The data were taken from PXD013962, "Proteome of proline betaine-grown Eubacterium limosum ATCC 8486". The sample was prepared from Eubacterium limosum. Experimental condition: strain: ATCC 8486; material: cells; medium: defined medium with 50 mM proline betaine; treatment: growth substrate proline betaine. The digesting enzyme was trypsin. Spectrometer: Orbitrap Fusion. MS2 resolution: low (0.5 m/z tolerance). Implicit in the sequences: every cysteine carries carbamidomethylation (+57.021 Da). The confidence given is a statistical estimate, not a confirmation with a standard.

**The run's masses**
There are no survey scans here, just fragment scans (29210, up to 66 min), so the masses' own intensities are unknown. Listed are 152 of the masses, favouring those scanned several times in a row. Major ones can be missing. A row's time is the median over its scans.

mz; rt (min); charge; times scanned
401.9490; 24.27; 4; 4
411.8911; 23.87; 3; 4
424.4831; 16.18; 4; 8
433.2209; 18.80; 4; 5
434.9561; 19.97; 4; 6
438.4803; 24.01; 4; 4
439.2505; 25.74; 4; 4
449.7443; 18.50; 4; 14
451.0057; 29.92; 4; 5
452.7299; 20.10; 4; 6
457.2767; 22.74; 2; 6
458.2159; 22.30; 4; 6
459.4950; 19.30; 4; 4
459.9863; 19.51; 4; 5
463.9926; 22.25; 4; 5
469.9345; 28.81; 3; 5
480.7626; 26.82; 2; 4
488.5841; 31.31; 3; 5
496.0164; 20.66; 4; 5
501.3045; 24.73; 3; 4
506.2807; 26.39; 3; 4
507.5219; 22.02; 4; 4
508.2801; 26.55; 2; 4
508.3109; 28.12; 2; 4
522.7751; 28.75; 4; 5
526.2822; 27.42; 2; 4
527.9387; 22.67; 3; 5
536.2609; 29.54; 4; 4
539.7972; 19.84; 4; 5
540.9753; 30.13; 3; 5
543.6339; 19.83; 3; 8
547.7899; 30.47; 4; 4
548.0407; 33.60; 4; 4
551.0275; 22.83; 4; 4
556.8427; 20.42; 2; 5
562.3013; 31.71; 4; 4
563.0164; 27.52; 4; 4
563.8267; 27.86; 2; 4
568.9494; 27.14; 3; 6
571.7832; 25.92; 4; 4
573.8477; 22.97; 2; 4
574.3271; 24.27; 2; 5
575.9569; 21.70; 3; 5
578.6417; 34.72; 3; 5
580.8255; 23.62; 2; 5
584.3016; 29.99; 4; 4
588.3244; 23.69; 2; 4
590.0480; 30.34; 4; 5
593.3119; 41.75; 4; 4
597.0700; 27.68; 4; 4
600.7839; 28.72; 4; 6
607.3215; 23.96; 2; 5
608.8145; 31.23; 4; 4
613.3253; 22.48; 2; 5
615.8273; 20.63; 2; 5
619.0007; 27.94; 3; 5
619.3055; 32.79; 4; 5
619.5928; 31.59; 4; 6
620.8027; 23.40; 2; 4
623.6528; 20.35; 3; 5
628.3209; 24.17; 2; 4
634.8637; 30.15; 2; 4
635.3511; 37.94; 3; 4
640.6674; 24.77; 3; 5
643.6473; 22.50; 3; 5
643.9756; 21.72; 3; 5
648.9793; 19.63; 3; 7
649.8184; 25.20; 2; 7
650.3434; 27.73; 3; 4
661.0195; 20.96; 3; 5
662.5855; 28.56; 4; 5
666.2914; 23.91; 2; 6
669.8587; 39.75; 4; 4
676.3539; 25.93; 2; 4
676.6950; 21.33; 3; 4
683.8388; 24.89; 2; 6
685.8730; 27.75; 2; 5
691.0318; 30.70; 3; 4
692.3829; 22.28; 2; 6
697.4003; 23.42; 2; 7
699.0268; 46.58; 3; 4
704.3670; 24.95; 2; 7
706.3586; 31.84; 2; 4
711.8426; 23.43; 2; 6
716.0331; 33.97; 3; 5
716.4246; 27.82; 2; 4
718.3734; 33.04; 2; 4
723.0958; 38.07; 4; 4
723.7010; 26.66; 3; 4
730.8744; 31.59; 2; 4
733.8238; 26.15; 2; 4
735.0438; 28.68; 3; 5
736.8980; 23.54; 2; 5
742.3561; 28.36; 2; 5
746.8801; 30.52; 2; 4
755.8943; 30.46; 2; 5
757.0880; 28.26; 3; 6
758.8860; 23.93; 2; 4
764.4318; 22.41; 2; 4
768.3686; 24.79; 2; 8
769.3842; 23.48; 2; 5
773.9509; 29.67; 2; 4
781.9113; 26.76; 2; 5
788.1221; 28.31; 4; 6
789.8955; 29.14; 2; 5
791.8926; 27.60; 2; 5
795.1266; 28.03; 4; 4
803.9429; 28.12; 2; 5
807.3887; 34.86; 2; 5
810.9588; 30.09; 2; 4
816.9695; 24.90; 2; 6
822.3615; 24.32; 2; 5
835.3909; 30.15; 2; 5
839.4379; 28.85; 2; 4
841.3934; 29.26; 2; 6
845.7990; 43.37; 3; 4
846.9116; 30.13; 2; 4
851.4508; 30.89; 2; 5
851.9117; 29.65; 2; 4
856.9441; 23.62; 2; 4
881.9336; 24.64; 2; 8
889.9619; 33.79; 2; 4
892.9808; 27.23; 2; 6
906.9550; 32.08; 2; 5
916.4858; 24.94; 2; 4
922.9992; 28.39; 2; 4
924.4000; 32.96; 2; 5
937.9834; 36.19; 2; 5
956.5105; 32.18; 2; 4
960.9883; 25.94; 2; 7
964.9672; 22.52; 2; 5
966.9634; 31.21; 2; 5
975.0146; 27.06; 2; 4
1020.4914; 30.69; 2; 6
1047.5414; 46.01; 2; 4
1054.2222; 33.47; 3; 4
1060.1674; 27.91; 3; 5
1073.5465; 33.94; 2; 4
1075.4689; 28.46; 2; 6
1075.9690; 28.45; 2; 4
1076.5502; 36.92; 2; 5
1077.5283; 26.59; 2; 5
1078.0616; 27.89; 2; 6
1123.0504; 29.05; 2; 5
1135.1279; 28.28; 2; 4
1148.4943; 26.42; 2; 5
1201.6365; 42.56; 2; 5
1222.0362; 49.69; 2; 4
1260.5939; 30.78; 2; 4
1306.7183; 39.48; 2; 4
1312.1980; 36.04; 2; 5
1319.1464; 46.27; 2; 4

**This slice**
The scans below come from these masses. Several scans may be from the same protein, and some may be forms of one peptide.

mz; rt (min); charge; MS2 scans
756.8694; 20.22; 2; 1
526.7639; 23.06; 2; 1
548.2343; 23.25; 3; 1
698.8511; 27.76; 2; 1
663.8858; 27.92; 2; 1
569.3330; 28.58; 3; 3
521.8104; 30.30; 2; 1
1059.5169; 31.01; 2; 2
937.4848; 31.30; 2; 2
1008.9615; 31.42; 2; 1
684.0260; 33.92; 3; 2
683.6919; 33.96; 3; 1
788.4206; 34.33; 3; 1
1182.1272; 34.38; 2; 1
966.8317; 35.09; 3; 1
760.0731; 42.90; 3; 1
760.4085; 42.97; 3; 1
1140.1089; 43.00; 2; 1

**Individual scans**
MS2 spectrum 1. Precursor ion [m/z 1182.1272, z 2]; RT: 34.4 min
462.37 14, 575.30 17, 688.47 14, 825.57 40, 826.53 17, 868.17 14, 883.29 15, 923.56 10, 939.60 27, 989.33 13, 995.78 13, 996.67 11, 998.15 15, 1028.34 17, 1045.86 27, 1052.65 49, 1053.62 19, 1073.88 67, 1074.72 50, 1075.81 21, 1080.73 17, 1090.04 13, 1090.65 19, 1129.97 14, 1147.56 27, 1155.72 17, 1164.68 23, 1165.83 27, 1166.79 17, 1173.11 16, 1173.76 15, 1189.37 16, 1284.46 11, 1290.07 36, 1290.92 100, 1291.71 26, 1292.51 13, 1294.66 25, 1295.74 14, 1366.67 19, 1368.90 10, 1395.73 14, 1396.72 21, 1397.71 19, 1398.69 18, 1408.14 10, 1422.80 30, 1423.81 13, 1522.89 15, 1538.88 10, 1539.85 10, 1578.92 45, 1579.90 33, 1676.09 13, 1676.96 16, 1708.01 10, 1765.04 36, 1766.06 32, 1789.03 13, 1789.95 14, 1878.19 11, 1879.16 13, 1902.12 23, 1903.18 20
Fragment annotation: y4 (462.37), y5 +I (575.30), y6 +I (688.47), y7 +H (825.57), y9 +GL (995.78), y10 +G (1052.65), y11 +L (1165.83), y13 +QE (1422.80), y15 +GV (1578.92), y16 +E (1708.01), y17 +G (1765.04), y17++ (883.29), y18 +L (1878.19), y18++ (939.60), y19++ +V (989.33), y20++ +I (1045.86), b14 (1368.90), b16 +GL (1538.88), b18 +HI (1789.03), b19 +I (1902.12), b10-H2O (923.56), y12 or b13-NH3 (1294.66), precursor-H2O++ (1173.11), y7 iso1 (826.53), y10 iso1 (1053.62), y11 iso1 (1166.79), y13 iso1 (1423.81), b16 iso1 (1539.85), y15 iso1 (1579.90), y17 iso1 (1766.06), b18 iso1 (1789.95), y18 iso1 (1879.16), b19 iso1 (1903.18)
Assignment: GTDIVLGEGVQELGGLHIIGTER
Confidence in the match: near certain
Alternative assignments: none
Source protein: Protein translocase subunit SecA (secA, A0AAC9QTH6)

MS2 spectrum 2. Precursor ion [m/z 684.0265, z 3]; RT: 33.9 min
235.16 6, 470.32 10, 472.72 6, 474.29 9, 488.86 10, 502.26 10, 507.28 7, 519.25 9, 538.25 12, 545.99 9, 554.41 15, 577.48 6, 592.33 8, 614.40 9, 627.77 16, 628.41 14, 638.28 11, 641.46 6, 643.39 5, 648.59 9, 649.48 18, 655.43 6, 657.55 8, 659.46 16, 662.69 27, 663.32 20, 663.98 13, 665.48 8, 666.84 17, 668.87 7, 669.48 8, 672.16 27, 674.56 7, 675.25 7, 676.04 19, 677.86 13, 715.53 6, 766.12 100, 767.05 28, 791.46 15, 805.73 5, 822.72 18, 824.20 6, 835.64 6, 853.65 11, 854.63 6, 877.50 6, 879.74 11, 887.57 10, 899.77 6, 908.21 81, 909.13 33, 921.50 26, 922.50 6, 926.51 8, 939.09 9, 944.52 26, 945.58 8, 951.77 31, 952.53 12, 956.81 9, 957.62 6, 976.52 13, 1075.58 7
Fragment annotation: y5 (638.28), y8 +SGA (853.65), y11++ +CGI (592.33), y12++ +A (627.77), y14++ +YI (766.12), y15++ +L (822.72), y16++ +N (879.74), y17++ +G (908.21), y18++ +S (951.77), b2 +FS (235.16), b5 +GNL (519.25), y4-H2O (507.28), b5-NH3 (502.26), precursor-H2O+++ (677.86), y8 iso1 (854.63)
Assignment: FSGNLYIACGISGAIQHLK selected as M+1
Confidence in the match: near certain
Alternative assignments: none
Source protein: Acyl-CoA dehydrogenase (B2M23_14790, A0AAC9QVY0)

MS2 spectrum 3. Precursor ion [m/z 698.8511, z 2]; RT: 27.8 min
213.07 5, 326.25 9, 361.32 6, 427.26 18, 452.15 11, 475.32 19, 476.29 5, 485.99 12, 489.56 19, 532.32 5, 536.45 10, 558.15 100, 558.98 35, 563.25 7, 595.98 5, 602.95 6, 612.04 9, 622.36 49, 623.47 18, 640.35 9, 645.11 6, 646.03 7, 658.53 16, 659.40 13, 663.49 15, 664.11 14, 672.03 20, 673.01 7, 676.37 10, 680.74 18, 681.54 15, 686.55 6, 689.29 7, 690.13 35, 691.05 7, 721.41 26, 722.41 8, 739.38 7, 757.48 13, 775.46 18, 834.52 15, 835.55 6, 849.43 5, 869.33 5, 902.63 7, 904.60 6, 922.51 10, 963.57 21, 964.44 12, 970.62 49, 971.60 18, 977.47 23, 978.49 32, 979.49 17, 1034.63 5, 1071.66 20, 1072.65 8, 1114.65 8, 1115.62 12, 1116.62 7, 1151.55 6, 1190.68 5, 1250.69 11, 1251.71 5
Fragment annotation: y4 (475.32), y5 +F (622.36), y6 +V (721.41), y7 +L (834.52), y8 +E (963.57), y9 +A (1034.63), y11++ +ST (612.04), b6 (563.25), b7 +L (676.37), b8 +V (775.46), b9 +F (922.51), b11 +ND (1151.55), b12 +V (1250.69), y11-H2O++ (602.95), b8-H2O (757.48), b9-H2O (904.60), precursor-H2O++ (690.13), y4 iso1 (476.29), y5 iso1 (623.47), y6 iso1 (722.41), y7 iso1 (835.55), y8 iso1 (964.44), b12 iso1 (1251.71)
Assignment: SSSTAELVFNDVK
Confidence in the match: near certain
Alternative assignments: none
Source protein: Acyl-CoA dehydrogenase (B2M23_14790, A0AAC9QVY0)

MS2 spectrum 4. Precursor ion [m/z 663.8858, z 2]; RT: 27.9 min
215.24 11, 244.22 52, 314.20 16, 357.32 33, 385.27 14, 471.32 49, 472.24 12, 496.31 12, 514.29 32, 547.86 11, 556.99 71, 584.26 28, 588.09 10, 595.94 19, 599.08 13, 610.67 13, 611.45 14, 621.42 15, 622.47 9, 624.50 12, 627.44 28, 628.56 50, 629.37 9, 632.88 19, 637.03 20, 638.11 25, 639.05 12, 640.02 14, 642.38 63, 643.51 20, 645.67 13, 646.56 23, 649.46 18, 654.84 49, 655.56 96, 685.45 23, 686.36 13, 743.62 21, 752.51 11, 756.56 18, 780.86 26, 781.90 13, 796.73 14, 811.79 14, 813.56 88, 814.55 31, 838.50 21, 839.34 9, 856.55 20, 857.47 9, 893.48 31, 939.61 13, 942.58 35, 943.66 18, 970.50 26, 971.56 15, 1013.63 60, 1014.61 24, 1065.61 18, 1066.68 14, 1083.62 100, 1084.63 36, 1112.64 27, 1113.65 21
Fragment annotation: y2 +PK (244.22), y3 +L (357.32), y4 +N (471.32), y5 +L (584.26), y6 +T (685.45), y7 +A (756.56), y8 +G (813.56), y9 +E (942.58), y10 +A (1013.63), y11 +V (1112.64), y11++ (556.99), b2 +TL (215.24), b3 +V (314.20), b4 +A (385.27), b5 +E (514.29), b7 +GA (642.38), b9 +TL (856.55), b10 +N (970.50), b11 +L (1083.62), b5-H2O (496.31), b9-H2O (838.50), b11-H2O (1065.61), precursor-H2O++ (654.84), y4 iso1 (472.24), b7 iso1 (643.51), y6 iso1 (686.36), y8 iso1 (814.55), b9-H2O iso1 (839.34), b9 iso1 (857.47), y9 iso1 (943.66), b10 iso1 (971.56), y10 iso1 (1014.61), b11-H2O iso1 (1066.68), b11 iso1 (1084.63), y11 iso1 (1113.65)
Assignment: TLVAEGATLNLPK
Confidence in the match: near certain
Alternative assignments: none
Source protein: Protein translocase subunit SecA (secA, A0AAC9QTH6)

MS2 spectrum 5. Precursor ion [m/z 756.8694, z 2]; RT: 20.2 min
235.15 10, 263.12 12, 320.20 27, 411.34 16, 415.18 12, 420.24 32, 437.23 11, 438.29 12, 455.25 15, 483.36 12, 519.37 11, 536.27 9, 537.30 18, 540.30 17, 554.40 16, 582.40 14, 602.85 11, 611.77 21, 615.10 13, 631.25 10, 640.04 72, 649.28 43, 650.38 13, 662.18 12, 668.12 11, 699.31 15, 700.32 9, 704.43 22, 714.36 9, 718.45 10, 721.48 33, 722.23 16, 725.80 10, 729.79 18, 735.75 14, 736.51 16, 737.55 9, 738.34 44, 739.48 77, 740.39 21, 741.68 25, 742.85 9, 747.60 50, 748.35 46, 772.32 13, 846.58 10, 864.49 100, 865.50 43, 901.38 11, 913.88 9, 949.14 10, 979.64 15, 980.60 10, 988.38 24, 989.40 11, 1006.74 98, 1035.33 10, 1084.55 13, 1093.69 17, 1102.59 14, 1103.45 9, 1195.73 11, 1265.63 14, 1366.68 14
Fragment annotation: y3 +YTK (411.34), y4 +E (540.30), y7 +PVK (864.49), y8 +D (979.64), y9 +N (1093.69), y11++ +GQ (640.04), y12++ +Y (721.48), b2 +AY (235.15), b4 +GQ (420.24), b6 +ND (649.28), b10 (1102.59), b11 +Y (1265.63), b12 +T (1366.68), b6-H2O (631.25), b10-H2O (1084.55), precursor-H2O++ (747.60), y7 iso1 (865.50), y8 iso1 (980.60), b10 iso1 (1103.45)
Assignment: AYGQNDPVKEYTK
Confidence in the match: near certain
Alternative assignments: none
Source protein: Protein translocase subunit SecA (secA, A0AAC9QTH6)

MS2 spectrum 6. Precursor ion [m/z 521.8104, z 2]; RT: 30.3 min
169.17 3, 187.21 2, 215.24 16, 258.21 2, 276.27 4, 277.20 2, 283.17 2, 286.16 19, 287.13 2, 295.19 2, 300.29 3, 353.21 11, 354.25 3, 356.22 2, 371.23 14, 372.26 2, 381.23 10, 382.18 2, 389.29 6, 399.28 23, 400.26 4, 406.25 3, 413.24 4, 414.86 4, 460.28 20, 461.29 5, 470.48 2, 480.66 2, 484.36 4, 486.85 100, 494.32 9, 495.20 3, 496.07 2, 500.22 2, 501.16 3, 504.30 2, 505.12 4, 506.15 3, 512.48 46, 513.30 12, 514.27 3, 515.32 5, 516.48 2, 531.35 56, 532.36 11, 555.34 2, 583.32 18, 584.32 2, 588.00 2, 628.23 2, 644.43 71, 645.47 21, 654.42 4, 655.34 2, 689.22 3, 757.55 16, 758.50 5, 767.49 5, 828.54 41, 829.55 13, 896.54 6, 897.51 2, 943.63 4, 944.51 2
Fragment annotation: y2 +EK (276.27), y3 +L (389.29), y4 +A (460.28), y5 +A (531.35), y6 +I (644.43), y7 +L (757.55), y8 +A (828.54), y8++ (414.86), y9 +D (943.63), b2 +VD (215.24), b3 +A (286.16), b4 +L (399.28), b6 +IA (583.32), b7 +A (654.42), b8 +L (767.49), b9 +E (896.54), b4-H2O (381.23), b5-H2O (494.32), a5 (484.36), a4 or y3-H2O (371.23), b4-H2O iso1 (382.18), b4 iso1 (400.26), y4 iso1 (461.29), b5-H2O iso1 (495.20), y5 iso1 (532.36), b6 iso1 (584.32), y6 iso1 (645.47), b7 iso1 (655.34), y7 iso1 (758.50), y8 iso1 (829.55), b9 iso1 (897.51), y9 iso1 (944.51)
Assignment: VDALIAALEK
Confidence in the match: near certain
Alternative assignments: none
Source protein: Acyl-CoA dehydrogenase (B2M23_14790, A0AAC9QVY0)

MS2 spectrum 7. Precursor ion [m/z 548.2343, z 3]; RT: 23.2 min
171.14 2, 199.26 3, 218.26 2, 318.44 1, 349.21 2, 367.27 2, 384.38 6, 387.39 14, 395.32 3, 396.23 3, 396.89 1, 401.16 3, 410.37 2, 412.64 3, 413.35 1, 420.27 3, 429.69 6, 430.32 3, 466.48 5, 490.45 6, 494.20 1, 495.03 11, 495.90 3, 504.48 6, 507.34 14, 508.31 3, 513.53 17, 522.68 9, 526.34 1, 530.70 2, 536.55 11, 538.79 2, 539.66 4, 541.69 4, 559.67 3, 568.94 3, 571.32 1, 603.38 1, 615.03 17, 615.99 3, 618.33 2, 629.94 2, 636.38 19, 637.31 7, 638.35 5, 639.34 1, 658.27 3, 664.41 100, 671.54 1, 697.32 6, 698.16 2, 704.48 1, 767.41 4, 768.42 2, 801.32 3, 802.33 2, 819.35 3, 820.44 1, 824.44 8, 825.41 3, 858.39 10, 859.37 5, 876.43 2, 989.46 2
Fragment annotation: y2 +AK (218.26), y4 +AM (420.27), y5 +S (507.34), y6 +E (636.38), y7 +M (767.41), y7++ (384.38), y8 +G (824.44), b3 +EYH (430.32), b6 +EPY (819.35), b7 +G (876.43), b8++ +M (504.48), b9++ +E (568.94), b6-H2O (801.32), b7-H2O (858.39), b8-H2O (989.46), y5 iso1 (508.31), y6 iso1 (637.31), y7 iso1 (768.42), b6-H2O iso1 (802.33), b6 iso1 (820.44), y8 iso1 (825.41), b7-H2O iso1 (859.37)
Assignment: EYHEPYGMESAMAK
Confidence in the match: near certain
Alternative assignments: none
Source protein: Acyl-CoA dehydrogenase (B2M23_14790, A0AAC9QVY0)

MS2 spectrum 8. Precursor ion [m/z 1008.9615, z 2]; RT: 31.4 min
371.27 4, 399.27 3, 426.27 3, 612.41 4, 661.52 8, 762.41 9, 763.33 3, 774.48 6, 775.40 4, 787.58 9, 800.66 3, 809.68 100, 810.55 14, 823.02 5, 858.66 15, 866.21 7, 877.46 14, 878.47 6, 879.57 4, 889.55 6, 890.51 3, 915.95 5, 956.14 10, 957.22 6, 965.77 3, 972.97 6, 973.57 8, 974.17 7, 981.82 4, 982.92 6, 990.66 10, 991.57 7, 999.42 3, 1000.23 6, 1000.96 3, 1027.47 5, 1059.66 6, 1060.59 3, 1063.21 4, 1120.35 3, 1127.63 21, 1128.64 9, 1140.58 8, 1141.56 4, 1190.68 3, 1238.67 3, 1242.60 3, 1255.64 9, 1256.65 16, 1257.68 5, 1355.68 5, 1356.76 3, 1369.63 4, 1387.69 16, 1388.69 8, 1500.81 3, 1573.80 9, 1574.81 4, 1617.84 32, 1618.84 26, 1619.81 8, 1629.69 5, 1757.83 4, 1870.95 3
Fragment annotation: y6 (762.41), y7 +D (877.46), y8 +I (990.66), y9 +H (1127.63), y10 +E (1256.65), y11 +M (1387.69), y12 +W (1573.80), y12++ (787.58), y13++ +A (823.02), y14++ +A (858.66), y15++ +D (915.95), b9 (1027.47), b10 +I (1140.58), b11 +D (1255.64), b13 +NM (1500.81), b14 +E (1629.69), b15 +Q (1757.83), b16 +L (1870.95), y3-NH3 (371.27), y8-NH3 (973.57), y10-H2O (1238.67), b5-H2O (426.27), b6-H2O (612.41), y6 iso1 (763.33), y7 iso1 (878.47), y8 iso1 (991.57), y9 iso1 (1128.64), b10 iso1 (1141.56), y10 iso1 (1257.68), y11 iso1 (1388.69), y12 iso1 (1574.81)
Assignment: SVDAAWMEHIDNMEQLK
Confidence in the match: near certain
Alternative assignments: none
Source protein: Protein translocase subunit SecA (secA, A0AAC9QTH6)

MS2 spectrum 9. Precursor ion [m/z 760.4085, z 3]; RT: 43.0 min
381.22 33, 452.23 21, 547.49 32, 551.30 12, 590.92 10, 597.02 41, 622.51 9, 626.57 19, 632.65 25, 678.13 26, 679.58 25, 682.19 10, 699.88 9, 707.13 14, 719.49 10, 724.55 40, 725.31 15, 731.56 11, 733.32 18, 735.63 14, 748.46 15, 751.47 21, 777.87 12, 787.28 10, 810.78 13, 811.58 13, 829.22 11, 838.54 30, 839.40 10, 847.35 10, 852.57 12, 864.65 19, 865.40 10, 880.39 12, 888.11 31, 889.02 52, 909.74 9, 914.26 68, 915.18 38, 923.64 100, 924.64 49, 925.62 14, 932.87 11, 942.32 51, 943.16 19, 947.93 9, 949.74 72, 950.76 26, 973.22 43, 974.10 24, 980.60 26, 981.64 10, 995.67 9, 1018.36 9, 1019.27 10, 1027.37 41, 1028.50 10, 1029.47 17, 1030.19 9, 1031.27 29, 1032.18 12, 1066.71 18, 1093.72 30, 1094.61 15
Fragment annotation: y3 +YAK (381.22), y4 +A (452.23), y5 +V (551.30), y6 +A (622.51), y7 +E (751.47), y8 +E (880.39), y9 +F (1027.37), y13++ (678.13), b9 (811.58), b11 +IA (995.67), b13++ +QG (590.92), b14++ +A (626.57), b15++ +F (699.88), b17++ +EE (829.22), b18++ +A (864.65), b19++ +V (914.26), b20++ +A (949.74), b21++ +Y (1031.27), b22++ +A (1066.71), y9 iso1 (1028.50)
Assignment: IGIASQALGIAQGAFEEAVAYAK selected as M+1
Confidence in the match: very likely
Alternative assignments: none
Source protein: Acyl-CoA dehydrogenase (B2M23_14790, A0AAC9QVY0)

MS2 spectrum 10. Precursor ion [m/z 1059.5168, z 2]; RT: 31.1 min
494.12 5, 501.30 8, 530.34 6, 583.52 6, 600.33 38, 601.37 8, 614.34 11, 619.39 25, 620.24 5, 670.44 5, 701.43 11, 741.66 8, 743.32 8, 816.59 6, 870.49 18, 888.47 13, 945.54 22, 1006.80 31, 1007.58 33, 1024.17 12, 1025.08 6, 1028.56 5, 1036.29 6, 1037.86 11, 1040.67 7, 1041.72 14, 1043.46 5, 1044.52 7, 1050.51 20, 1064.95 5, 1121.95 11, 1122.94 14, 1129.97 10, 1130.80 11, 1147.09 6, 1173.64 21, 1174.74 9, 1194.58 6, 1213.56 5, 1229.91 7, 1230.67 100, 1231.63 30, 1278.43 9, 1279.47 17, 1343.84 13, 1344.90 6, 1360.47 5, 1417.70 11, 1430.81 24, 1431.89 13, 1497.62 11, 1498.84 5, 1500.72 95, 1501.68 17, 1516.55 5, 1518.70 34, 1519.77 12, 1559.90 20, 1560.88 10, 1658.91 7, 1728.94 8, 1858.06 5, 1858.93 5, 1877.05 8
Fragment annotation: y5 (600.33), y6 +T (701.43), y7 +D (816.59), y11 (1230.67), y12 +I (1343.84), y13 +S (1430.81), y14 +E (1559.90), y15 +V (1658.91), y17 +SM (1877.05), b8 (888.47), b13 (1417.70), b14 +T (1518.70), b16 +PI (1728.94), b17 +E (1858.06), y5-NH3 (583.52), y9-NH3 (1043.46), y11-NH3 (1213.56), b6-H2O (670.44), b8-H2O (870.49), b10-H2O (1040.67), b14-H2O (1500.72), y8 or b9 (945.54), y10 or b11 (1173.64), precursor-H2O++ (1050.51), y5 iso1 (601.37), y11 iso1 (1231.63), y12 iso1 (1344.90), y13 iso1 (1431.89), b14-H2O iso1 (1501.68), b14 iso1 (1519.77), y14 iso1 (1560.88)
Assignment: IQSMVESIGLDEDTPIENK
Confidence in the match: near certain
Alternative assignments: none
Source protein: Protein translocase subunit SecA (secA, A0AAC9QTH6)

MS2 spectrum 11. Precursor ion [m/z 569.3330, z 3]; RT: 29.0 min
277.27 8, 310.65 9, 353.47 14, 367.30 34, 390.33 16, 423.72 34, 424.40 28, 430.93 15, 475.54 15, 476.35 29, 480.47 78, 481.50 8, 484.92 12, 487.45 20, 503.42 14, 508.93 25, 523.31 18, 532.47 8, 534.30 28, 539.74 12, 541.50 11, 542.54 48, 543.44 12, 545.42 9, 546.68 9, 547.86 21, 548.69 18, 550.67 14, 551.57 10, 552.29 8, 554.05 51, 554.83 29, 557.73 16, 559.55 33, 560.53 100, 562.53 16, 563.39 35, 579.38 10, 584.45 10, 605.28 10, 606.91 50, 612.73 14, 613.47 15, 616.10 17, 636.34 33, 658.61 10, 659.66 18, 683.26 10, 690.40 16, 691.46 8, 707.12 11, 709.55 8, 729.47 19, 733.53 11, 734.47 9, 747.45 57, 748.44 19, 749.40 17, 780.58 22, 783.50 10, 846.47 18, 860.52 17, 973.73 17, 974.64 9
Fragment annotation: y4 (476.35), y6 +TI (690.40), y7 +G (747.45), y8 +I (860.52), y8++ (430.93), y9 +L (973.73), y9++ (487.45), b5 (523.31), b6++ +P (310.65), b7 +I (733.53), b7++ (367.30), b8 +L (846.47), b8++ (423.72), b9++ +I (480.47), b10++ +G (508.93), b11++ +T (559.55), b12++ +I (616.10), b13++ +S (659.66), b15++ +IE (780.58), y7-H2O (729.47), b12-H2O++ (606.91), precursor-H2O+++ (563.39), y6 iso1 (691.46), y7 iso1 (748.44), y9 iso1 (974.64)
Assignment: HVTGQPILIGTISIEK
Confidence in the match: near certain
Alternative assignments: none
Source protein: Protein translocase subunit SecA (secA, A0AAC9QTH6)

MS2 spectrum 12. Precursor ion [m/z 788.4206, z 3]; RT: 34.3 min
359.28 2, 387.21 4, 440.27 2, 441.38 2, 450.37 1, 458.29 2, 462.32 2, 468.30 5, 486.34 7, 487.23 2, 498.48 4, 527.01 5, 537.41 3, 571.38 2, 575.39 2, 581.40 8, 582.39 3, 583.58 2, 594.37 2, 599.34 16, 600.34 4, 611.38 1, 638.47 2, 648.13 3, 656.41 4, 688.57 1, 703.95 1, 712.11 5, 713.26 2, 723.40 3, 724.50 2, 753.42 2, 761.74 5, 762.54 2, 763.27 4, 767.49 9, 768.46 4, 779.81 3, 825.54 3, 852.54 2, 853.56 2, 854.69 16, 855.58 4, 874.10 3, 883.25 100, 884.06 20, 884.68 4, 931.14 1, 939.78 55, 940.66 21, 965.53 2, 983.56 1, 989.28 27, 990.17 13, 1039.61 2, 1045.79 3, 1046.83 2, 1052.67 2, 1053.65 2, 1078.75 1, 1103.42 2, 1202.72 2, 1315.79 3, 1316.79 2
Same neutral mass as scan 1, at another charge and at about the same time. The peaks in common include scan 1's y7, y10, y17++, y18++, y19++ and y20++.
Fragment annotation: y7 (825.54), y9++ +GL (498.48), y10 +G (1052.67), y13++ +QEL (712.11), y16++ +EGV (854.69), y17++ +G (883.25), y18++ +L (939.78), y19++ +V (989.28), y20++ +I (1045.79), y21++ +D (1103.42), b5 (486.34), b6 +L (599.34), y17-H2O++ (874.10), b5-H2O (468.30), b6-H2O (581.40), b8-H2O (767.49), b5 iso1 (487.23), b6-H2O iso1 (582.39), b6 iso1 (600.34), b8-H2O iso1 (768.46), y10 iso1 (1053.65)
Assignment: GTDIVLGEGVQELGGLHIIGTER
Confidence in the match: near certain
Alternative assignments: none
Source protein: Protein translocase subunit SecA (secA, A0AAC9QTH6)

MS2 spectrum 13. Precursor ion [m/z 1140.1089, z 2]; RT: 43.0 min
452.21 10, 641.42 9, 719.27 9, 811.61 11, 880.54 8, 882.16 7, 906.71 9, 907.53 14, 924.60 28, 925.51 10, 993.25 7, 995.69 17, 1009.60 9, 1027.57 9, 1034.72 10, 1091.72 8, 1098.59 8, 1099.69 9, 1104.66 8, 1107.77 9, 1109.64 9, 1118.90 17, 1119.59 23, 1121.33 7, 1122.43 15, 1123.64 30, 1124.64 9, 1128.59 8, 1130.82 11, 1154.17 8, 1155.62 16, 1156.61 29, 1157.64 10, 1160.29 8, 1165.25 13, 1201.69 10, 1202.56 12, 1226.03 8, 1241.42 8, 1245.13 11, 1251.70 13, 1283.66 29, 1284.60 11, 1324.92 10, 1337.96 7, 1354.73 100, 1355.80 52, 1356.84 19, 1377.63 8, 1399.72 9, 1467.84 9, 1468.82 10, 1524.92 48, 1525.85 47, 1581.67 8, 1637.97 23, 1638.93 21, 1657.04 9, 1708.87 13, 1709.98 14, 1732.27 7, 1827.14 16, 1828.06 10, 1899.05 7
Fragment annotation: y4 (452.21), y8 (880.54), y9 +F (1027.57), y10 +A (1098.59), y11 +G (1155.62), y12 +Q (1283.66), y13 +A (1354.73), y14 +I (1467.84), y15 +G (1524.92), y16 +L (1637.97), y17 +A (1708.87), b7 (641.42), b9 +LG (811.61), b10 +I (924.60), b11 +A (995.69), b12 +Q (1123.64), b14 +GA (1251.70), b17 +FEE (1657.04), b19 +AV (1827.14), y9-H2O (1009.60), b10-H2O (906.71), b10-NH3 (907.53), precursor-H2O++ (1130.82), b10 iso1 (925.51), b12 iso1 (1124.64), y12 iso1 (1284.60), y13 iso1 (1355.80), y14 iso1 (1468.82), y15 iso1 (1525.85), b19 iso1 (1828.06)
Assignment: IGIASQALGIAQGAFEEAVAYAK selected as M+1
Confidence in the match: near certain
Alternative assignments: none
Source protein: Acyl-CoA dehydrogenase (B2M23_14790, A0AAC9QVY0)

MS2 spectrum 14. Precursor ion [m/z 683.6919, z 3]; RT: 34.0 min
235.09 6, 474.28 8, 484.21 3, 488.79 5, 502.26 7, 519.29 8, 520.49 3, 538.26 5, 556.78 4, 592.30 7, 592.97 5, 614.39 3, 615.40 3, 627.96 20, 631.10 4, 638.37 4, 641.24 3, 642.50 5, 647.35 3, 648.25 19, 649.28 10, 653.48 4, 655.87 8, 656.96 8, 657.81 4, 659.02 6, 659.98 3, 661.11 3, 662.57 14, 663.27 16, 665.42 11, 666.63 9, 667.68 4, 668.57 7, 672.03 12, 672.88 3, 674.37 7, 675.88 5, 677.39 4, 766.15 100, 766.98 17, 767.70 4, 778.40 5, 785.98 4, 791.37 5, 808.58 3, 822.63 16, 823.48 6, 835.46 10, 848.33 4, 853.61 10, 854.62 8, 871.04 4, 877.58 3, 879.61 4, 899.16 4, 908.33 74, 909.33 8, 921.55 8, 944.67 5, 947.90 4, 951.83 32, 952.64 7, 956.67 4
Fragment annotation: y5 (638.37), y8 +SGA (853.61), y11++ +CGI (592.30), y12++ +A (627.96), y14++ +YI (766.15), y15++ +L (822.63), y16++ +N (879.61), y17++ +G (908.33), b2 +FS (235.09), b5 +GNL (519.29), y8-H2O (835.46), b5-NH3 (502.26), b6-NH3 (665.42), y18++ or b18++ (951.83)
Assignment: FSGNLYIACGISGAIQHLK
Confidence in the match: near certain
Alternative assignments: none
Source protein: Acyl-CoA dehydrogenase (B2M23_14790, A0AAC9QVY0)

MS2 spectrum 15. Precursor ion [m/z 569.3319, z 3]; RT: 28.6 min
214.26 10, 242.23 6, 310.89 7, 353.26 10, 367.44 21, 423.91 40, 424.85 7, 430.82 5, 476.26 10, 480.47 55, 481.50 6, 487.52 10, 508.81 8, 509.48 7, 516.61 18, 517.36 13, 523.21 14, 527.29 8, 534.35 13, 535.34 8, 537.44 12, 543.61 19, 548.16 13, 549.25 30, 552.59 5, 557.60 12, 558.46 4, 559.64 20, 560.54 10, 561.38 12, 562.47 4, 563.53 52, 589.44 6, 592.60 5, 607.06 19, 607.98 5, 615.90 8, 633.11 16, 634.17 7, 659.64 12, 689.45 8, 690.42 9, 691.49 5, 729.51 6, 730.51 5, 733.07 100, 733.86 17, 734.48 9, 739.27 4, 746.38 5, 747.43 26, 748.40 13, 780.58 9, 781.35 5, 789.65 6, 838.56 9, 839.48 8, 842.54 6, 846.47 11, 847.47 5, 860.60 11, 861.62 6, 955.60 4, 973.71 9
Same precursor as scan 11 and at about the same time. Shared peaks include scan 11's b15++, y4, y6, y7, y8, y8++, y9 and y9++.
Fragment annotation: y4 (476.26), y5 +I (589.44), y6 +T (690.42), y7 +G (747.43), y8 +I (860.60), y8++ (430.82), y9 +L (973.71), y9++ (487.52), y11++ +PI (592.60), b5 (523.21), b6++ +P (310.89), b7++ +I (367.44), b8 +L (846.47), b8++ (423.91), b9++ +I (480.47), b10++ +G (508.81), b11++ +T (559.64), b12++ +I (615.90), b13++ +S (659.64), b15++ +IE (780.58), y8-H2O (842.54), y9-H2O (955.60), b12-H2O++ (607.06), precursor-H2O+++ (563.53), y6 iso1 (691.49), y7 iso1 (748.40), b8 iso1 (847.47), y8 iso1 (861.62)
Assignment: HVTGQPILIGTISIEK
Confidence in the match: near certain
Alternative assignments: none
Source protein: Protein translocase subunit SecA (secA, A0AAC9QTH6)

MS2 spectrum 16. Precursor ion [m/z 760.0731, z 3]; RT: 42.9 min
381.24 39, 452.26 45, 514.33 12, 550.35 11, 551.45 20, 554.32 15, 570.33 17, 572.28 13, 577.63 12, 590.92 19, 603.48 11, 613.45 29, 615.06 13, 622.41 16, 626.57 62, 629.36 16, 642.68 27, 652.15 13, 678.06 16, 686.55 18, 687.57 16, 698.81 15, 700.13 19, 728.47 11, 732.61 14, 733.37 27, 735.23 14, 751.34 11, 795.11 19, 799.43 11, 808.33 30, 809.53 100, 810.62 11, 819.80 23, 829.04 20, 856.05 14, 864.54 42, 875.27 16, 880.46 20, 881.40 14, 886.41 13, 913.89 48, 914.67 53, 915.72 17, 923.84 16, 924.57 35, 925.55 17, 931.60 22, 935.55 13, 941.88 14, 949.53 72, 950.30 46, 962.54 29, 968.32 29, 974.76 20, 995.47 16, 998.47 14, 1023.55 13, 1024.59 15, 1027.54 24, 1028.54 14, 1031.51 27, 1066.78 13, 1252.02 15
Fragment annotation: y3 +YAK (381.24), y4 +A (452.26), y5 +V (551.45), y6 +A (622.41), y7 +E (751.34), y8 +E (880.46), y9 +F (1027.54), y9++ (514.33), y12++ +QGA (642.68), y13++ +A (678.06), y19++ (962.54), b6 (570.33), b10 (924.57), b13++ +AQG (590.92), b14++ +A (626.57), b15++ +F (700.13), b17++ +EE (829.04), b18++ +A (864.54), b19++ +V (913.89), b20++ +A (949.53), b21++ +Y (1031.51), b22++ +A (1066.78), y7-H2O (733.37), y8 iso1 (881.40), b10 iso1 (925.55), y9 iso1 (1028.54)
Assignment: IGIASQALGIAQGAFEEAVAYAK
Confidence in the match: near certain
Alternative assignments: none
Source protein: Acyl-CoA dehydrogenase (B2M23_14790, A0AAC9QVY0)

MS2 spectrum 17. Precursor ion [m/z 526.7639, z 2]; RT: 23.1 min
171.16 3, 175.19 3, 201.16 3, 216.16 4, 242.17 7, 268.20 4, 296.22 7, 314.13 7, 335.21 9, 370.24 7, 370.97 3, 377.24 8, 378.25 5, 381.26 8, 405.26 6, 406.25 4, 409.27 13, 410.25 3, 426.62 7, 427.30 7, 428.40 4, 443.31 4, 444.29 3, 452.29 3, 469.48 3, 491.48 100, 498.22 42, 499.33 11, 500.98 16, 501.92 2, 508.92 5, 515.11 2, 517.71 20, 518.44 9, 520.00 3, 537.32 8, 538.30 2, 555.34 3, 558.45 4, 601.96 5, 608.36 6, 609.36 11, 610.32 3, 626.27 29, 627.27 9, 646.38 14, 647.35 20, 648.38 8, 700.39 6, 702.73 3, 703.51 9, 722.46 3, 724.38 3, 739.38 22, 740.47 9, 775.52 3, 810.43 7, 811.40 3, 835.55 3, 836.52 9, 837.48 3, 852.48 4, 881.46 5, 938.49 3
Fragment annotation: y1 +R (175.19), y2 +C (335.21), y3 +Y (498.22), y4 +Q (626.27), y5 +L (739.38), y6 +I (852.48), b2 +EA (201.16), b3 +I (314.13), b4 +L (427.30), b5 +Q (555.34), b3-H2O (296.22), b4-H2O (409.27), b5-H2O (537.32), b6-H2O (700.39), precursor-H2O++ (517.71), b4-H2O iso1 (410.25), y3 iso1 (499.33), y4 iso1 (627.27), y5 iso1 (740.47)
Assignment: EAILQYCR
Confidence in the match: near certain
Alternative assignments: none
Source protein: Protein translocase subunit SecA (secA, A0AAC9QTH6)

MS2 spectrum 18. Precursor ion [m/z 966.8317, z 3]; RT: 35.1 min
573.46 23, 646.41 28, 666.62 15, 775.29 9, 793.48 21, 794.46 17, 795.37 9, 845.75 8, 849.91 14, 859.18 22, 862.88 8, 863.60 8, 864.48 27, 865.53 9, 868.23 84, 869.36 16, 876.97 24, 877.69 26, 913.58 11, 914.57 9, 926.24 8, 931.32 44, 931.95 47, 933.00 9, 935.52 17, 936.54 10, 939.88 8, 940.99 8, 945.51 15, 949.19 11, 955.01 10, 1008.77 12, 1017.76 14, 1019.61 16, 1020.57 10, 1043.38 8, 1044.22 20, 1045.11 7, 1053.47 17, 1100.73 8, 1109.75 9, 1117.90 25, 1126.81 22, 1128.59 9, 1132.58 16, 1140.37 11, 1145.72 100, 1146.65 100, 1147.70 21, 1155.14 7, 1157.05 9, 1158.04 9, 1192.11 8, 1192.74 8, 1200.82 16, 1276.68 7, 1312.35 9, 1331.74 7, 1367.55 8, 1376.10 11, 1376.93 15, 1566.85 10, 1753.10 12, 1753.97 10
Fragment annotation: y6 (646.41), y7 +F (793.48), y8 +A (864.48), y9 +A (935.52), y11 +PI (1145.72), y11++ (573.46), y12 +W (1331.74), y12++ (666.62), y16++ (845.75), y22++ (1157.05), b17 (1566.85), b18 +W (1753.10), b18++ (876.97), b21++ +PIA (1017.76), b22++ +A (1053.47), b23++ +F (1126.81), b24++ +G (1155.14), b27++ +NEA (1312.35), b18-H2O++ (868.23), b21-H2O++ (1008.77), b23-H2O++ (1117.90), y8 iso1 (865.53), y9 iso1 (936.54), b18 iso1 (1753.97)
Assignment: VDGGTGVILSAHTSLGTWPIAAFGNEAQK selected as M+1
Confidence in the match: very likely
Alternative assignments: none
Source protein: Acyl-CoA dehydrogenase (B2M23_14790, A0AAC9QVY0)

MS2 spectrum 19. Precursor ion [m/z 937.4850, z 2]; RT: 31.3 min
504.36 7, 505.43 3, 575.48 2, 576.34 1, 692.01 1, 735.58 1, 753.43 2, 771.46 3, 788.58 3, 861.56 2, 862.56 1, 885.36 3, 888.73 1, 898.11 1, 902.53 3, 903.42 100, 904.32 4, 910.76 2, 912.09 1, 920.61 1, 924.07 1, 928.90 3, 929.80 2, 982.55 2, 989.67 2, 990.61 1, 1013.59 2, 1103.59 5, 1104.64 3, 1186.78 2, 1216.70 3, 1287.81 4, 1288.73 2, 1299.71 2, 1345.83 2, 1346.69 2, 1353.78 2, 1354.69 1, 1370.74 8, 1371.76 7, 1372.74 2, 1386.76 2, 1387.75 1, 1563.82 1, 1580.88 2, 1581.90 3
Fragment annotation: y4 (504.36), y5 +A (575.48), y8 +N[Deamidated]GN (861.56), y10 +NQ (1103.59), y11 +I (1216.70), y12 +A (1287.81), b8 (771.46), b10 +NQ (1013.59), b13 +N[Deamidated]GN (1299.71), b14 +A (1370.74), b16 +PI (1580.88), b8-H2O (753.43), y4 iso1 (505.43), y8 iso1 (862.56), y10 iso1 (1104.64), y12 iso1 (1288.73), b14 iso1 (1371.76), b16 iso1 (1581.90)
Assignment: DASTIVAINQN[Deamidated]GNAPIFK
Confidence in the match: likely
Alternative assignments: DASTIVAINQNGN[Deamidated]APIFK (long shot)
Too few site-determining ions to place the modification firmly.
Source protein: Acyl-CoA dehydrogenase (B2M23_14790, A0AAC9QVY0)

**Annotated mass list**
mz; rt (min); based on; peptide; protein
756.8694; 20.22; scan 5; AYGQNDPVKEYTK; secA
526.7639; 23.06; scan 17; EAILQYCR; secA
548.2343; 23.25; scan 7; EYHEPYGMESAMAK; Acyl-CoA dehydrogenase (A0AAC9QVY0)
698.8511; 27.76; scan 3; SSSTAELVFNDVK; Acyl-CoA dehydrogenase (A0AAC9QVY0)
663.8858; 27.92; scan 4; TLVAEGATLNLPK; secA
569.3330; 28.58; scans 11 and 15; HVTGQPILIGTISIEK; secA
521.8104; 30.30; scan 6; VDALIAALEK; Acyl-CoA dehydrogenase (A0AAC9QVY0)
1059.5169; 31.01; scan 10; IQSMVESIGLDEDTPIENK; secA
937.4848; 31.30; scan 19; DASTIVAINQN[Deamidated]GNAPIFK (site uncertain); Acyl-CoA dehydrogenase (A0AAC9QVY0)
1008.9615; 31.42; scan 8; SVDAAWMEHIDNMEQLK; secA
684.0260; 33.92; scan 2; FSGNLYIACGISGAIQHLK selected as M+1; Acyl-CoA dehydrogenase (A0AAC9QVY0)
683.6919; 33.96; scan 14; FSGNLYIACGISGAIQHLK; Acyl-CoA dehydrogenase (A0AAC9QVY0)
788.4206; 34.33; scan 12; GTDIVLGEGVQELGGLHIIGTER; secA
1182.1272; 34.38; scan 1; GTDIVLGEGVQELGGLHIIGTER; secA
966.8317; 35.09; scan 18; VDGGTGVILSAHTSLGTWPIAAFGNEAQK selected as M+1; Acyl-CoA dehydrogenase (A0AAC9QVY0)
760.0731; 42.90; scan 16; IGIASQALGIAQGAFEEAVAYAK; Acyl-CoA dehydrogenase (A0AAC9QVY0)
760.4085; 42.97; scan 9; IGIASQALGIAQGAFEEAVAYAK selected as M+1; Acyl-CoA dehydrogenase (A0AAC9QVY0)
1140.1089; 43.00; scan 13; IGIASQALGIAQGAFEEAVAYAK selected as M+1; Acyl-CoA dehydrogenase (A0AAC9QVY0)

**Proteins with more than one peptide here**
- Scans 1, 4, 5, 8, 10, 11, 12, 15 and 17: 7 peptides of Protein translocase subunit SecA (secA, A0AAC9QTH6). These scans cover residues 441-456, 505-527, 569-587, 679-691, 701-708, 734-750 and 757-769 of its 851 residues.
- Scans 2, 3, 6, 7, 9, 13, 14, 16, 18 and 19: 7 peptides of Acyl-CoA dehydrogenase (B2M23_14790, A0AAC9QVY0). These scans cover residues 79-107, 206-218, 244-266, 307-320, 416-425, 499-517 and 521-538 of its 640 residues.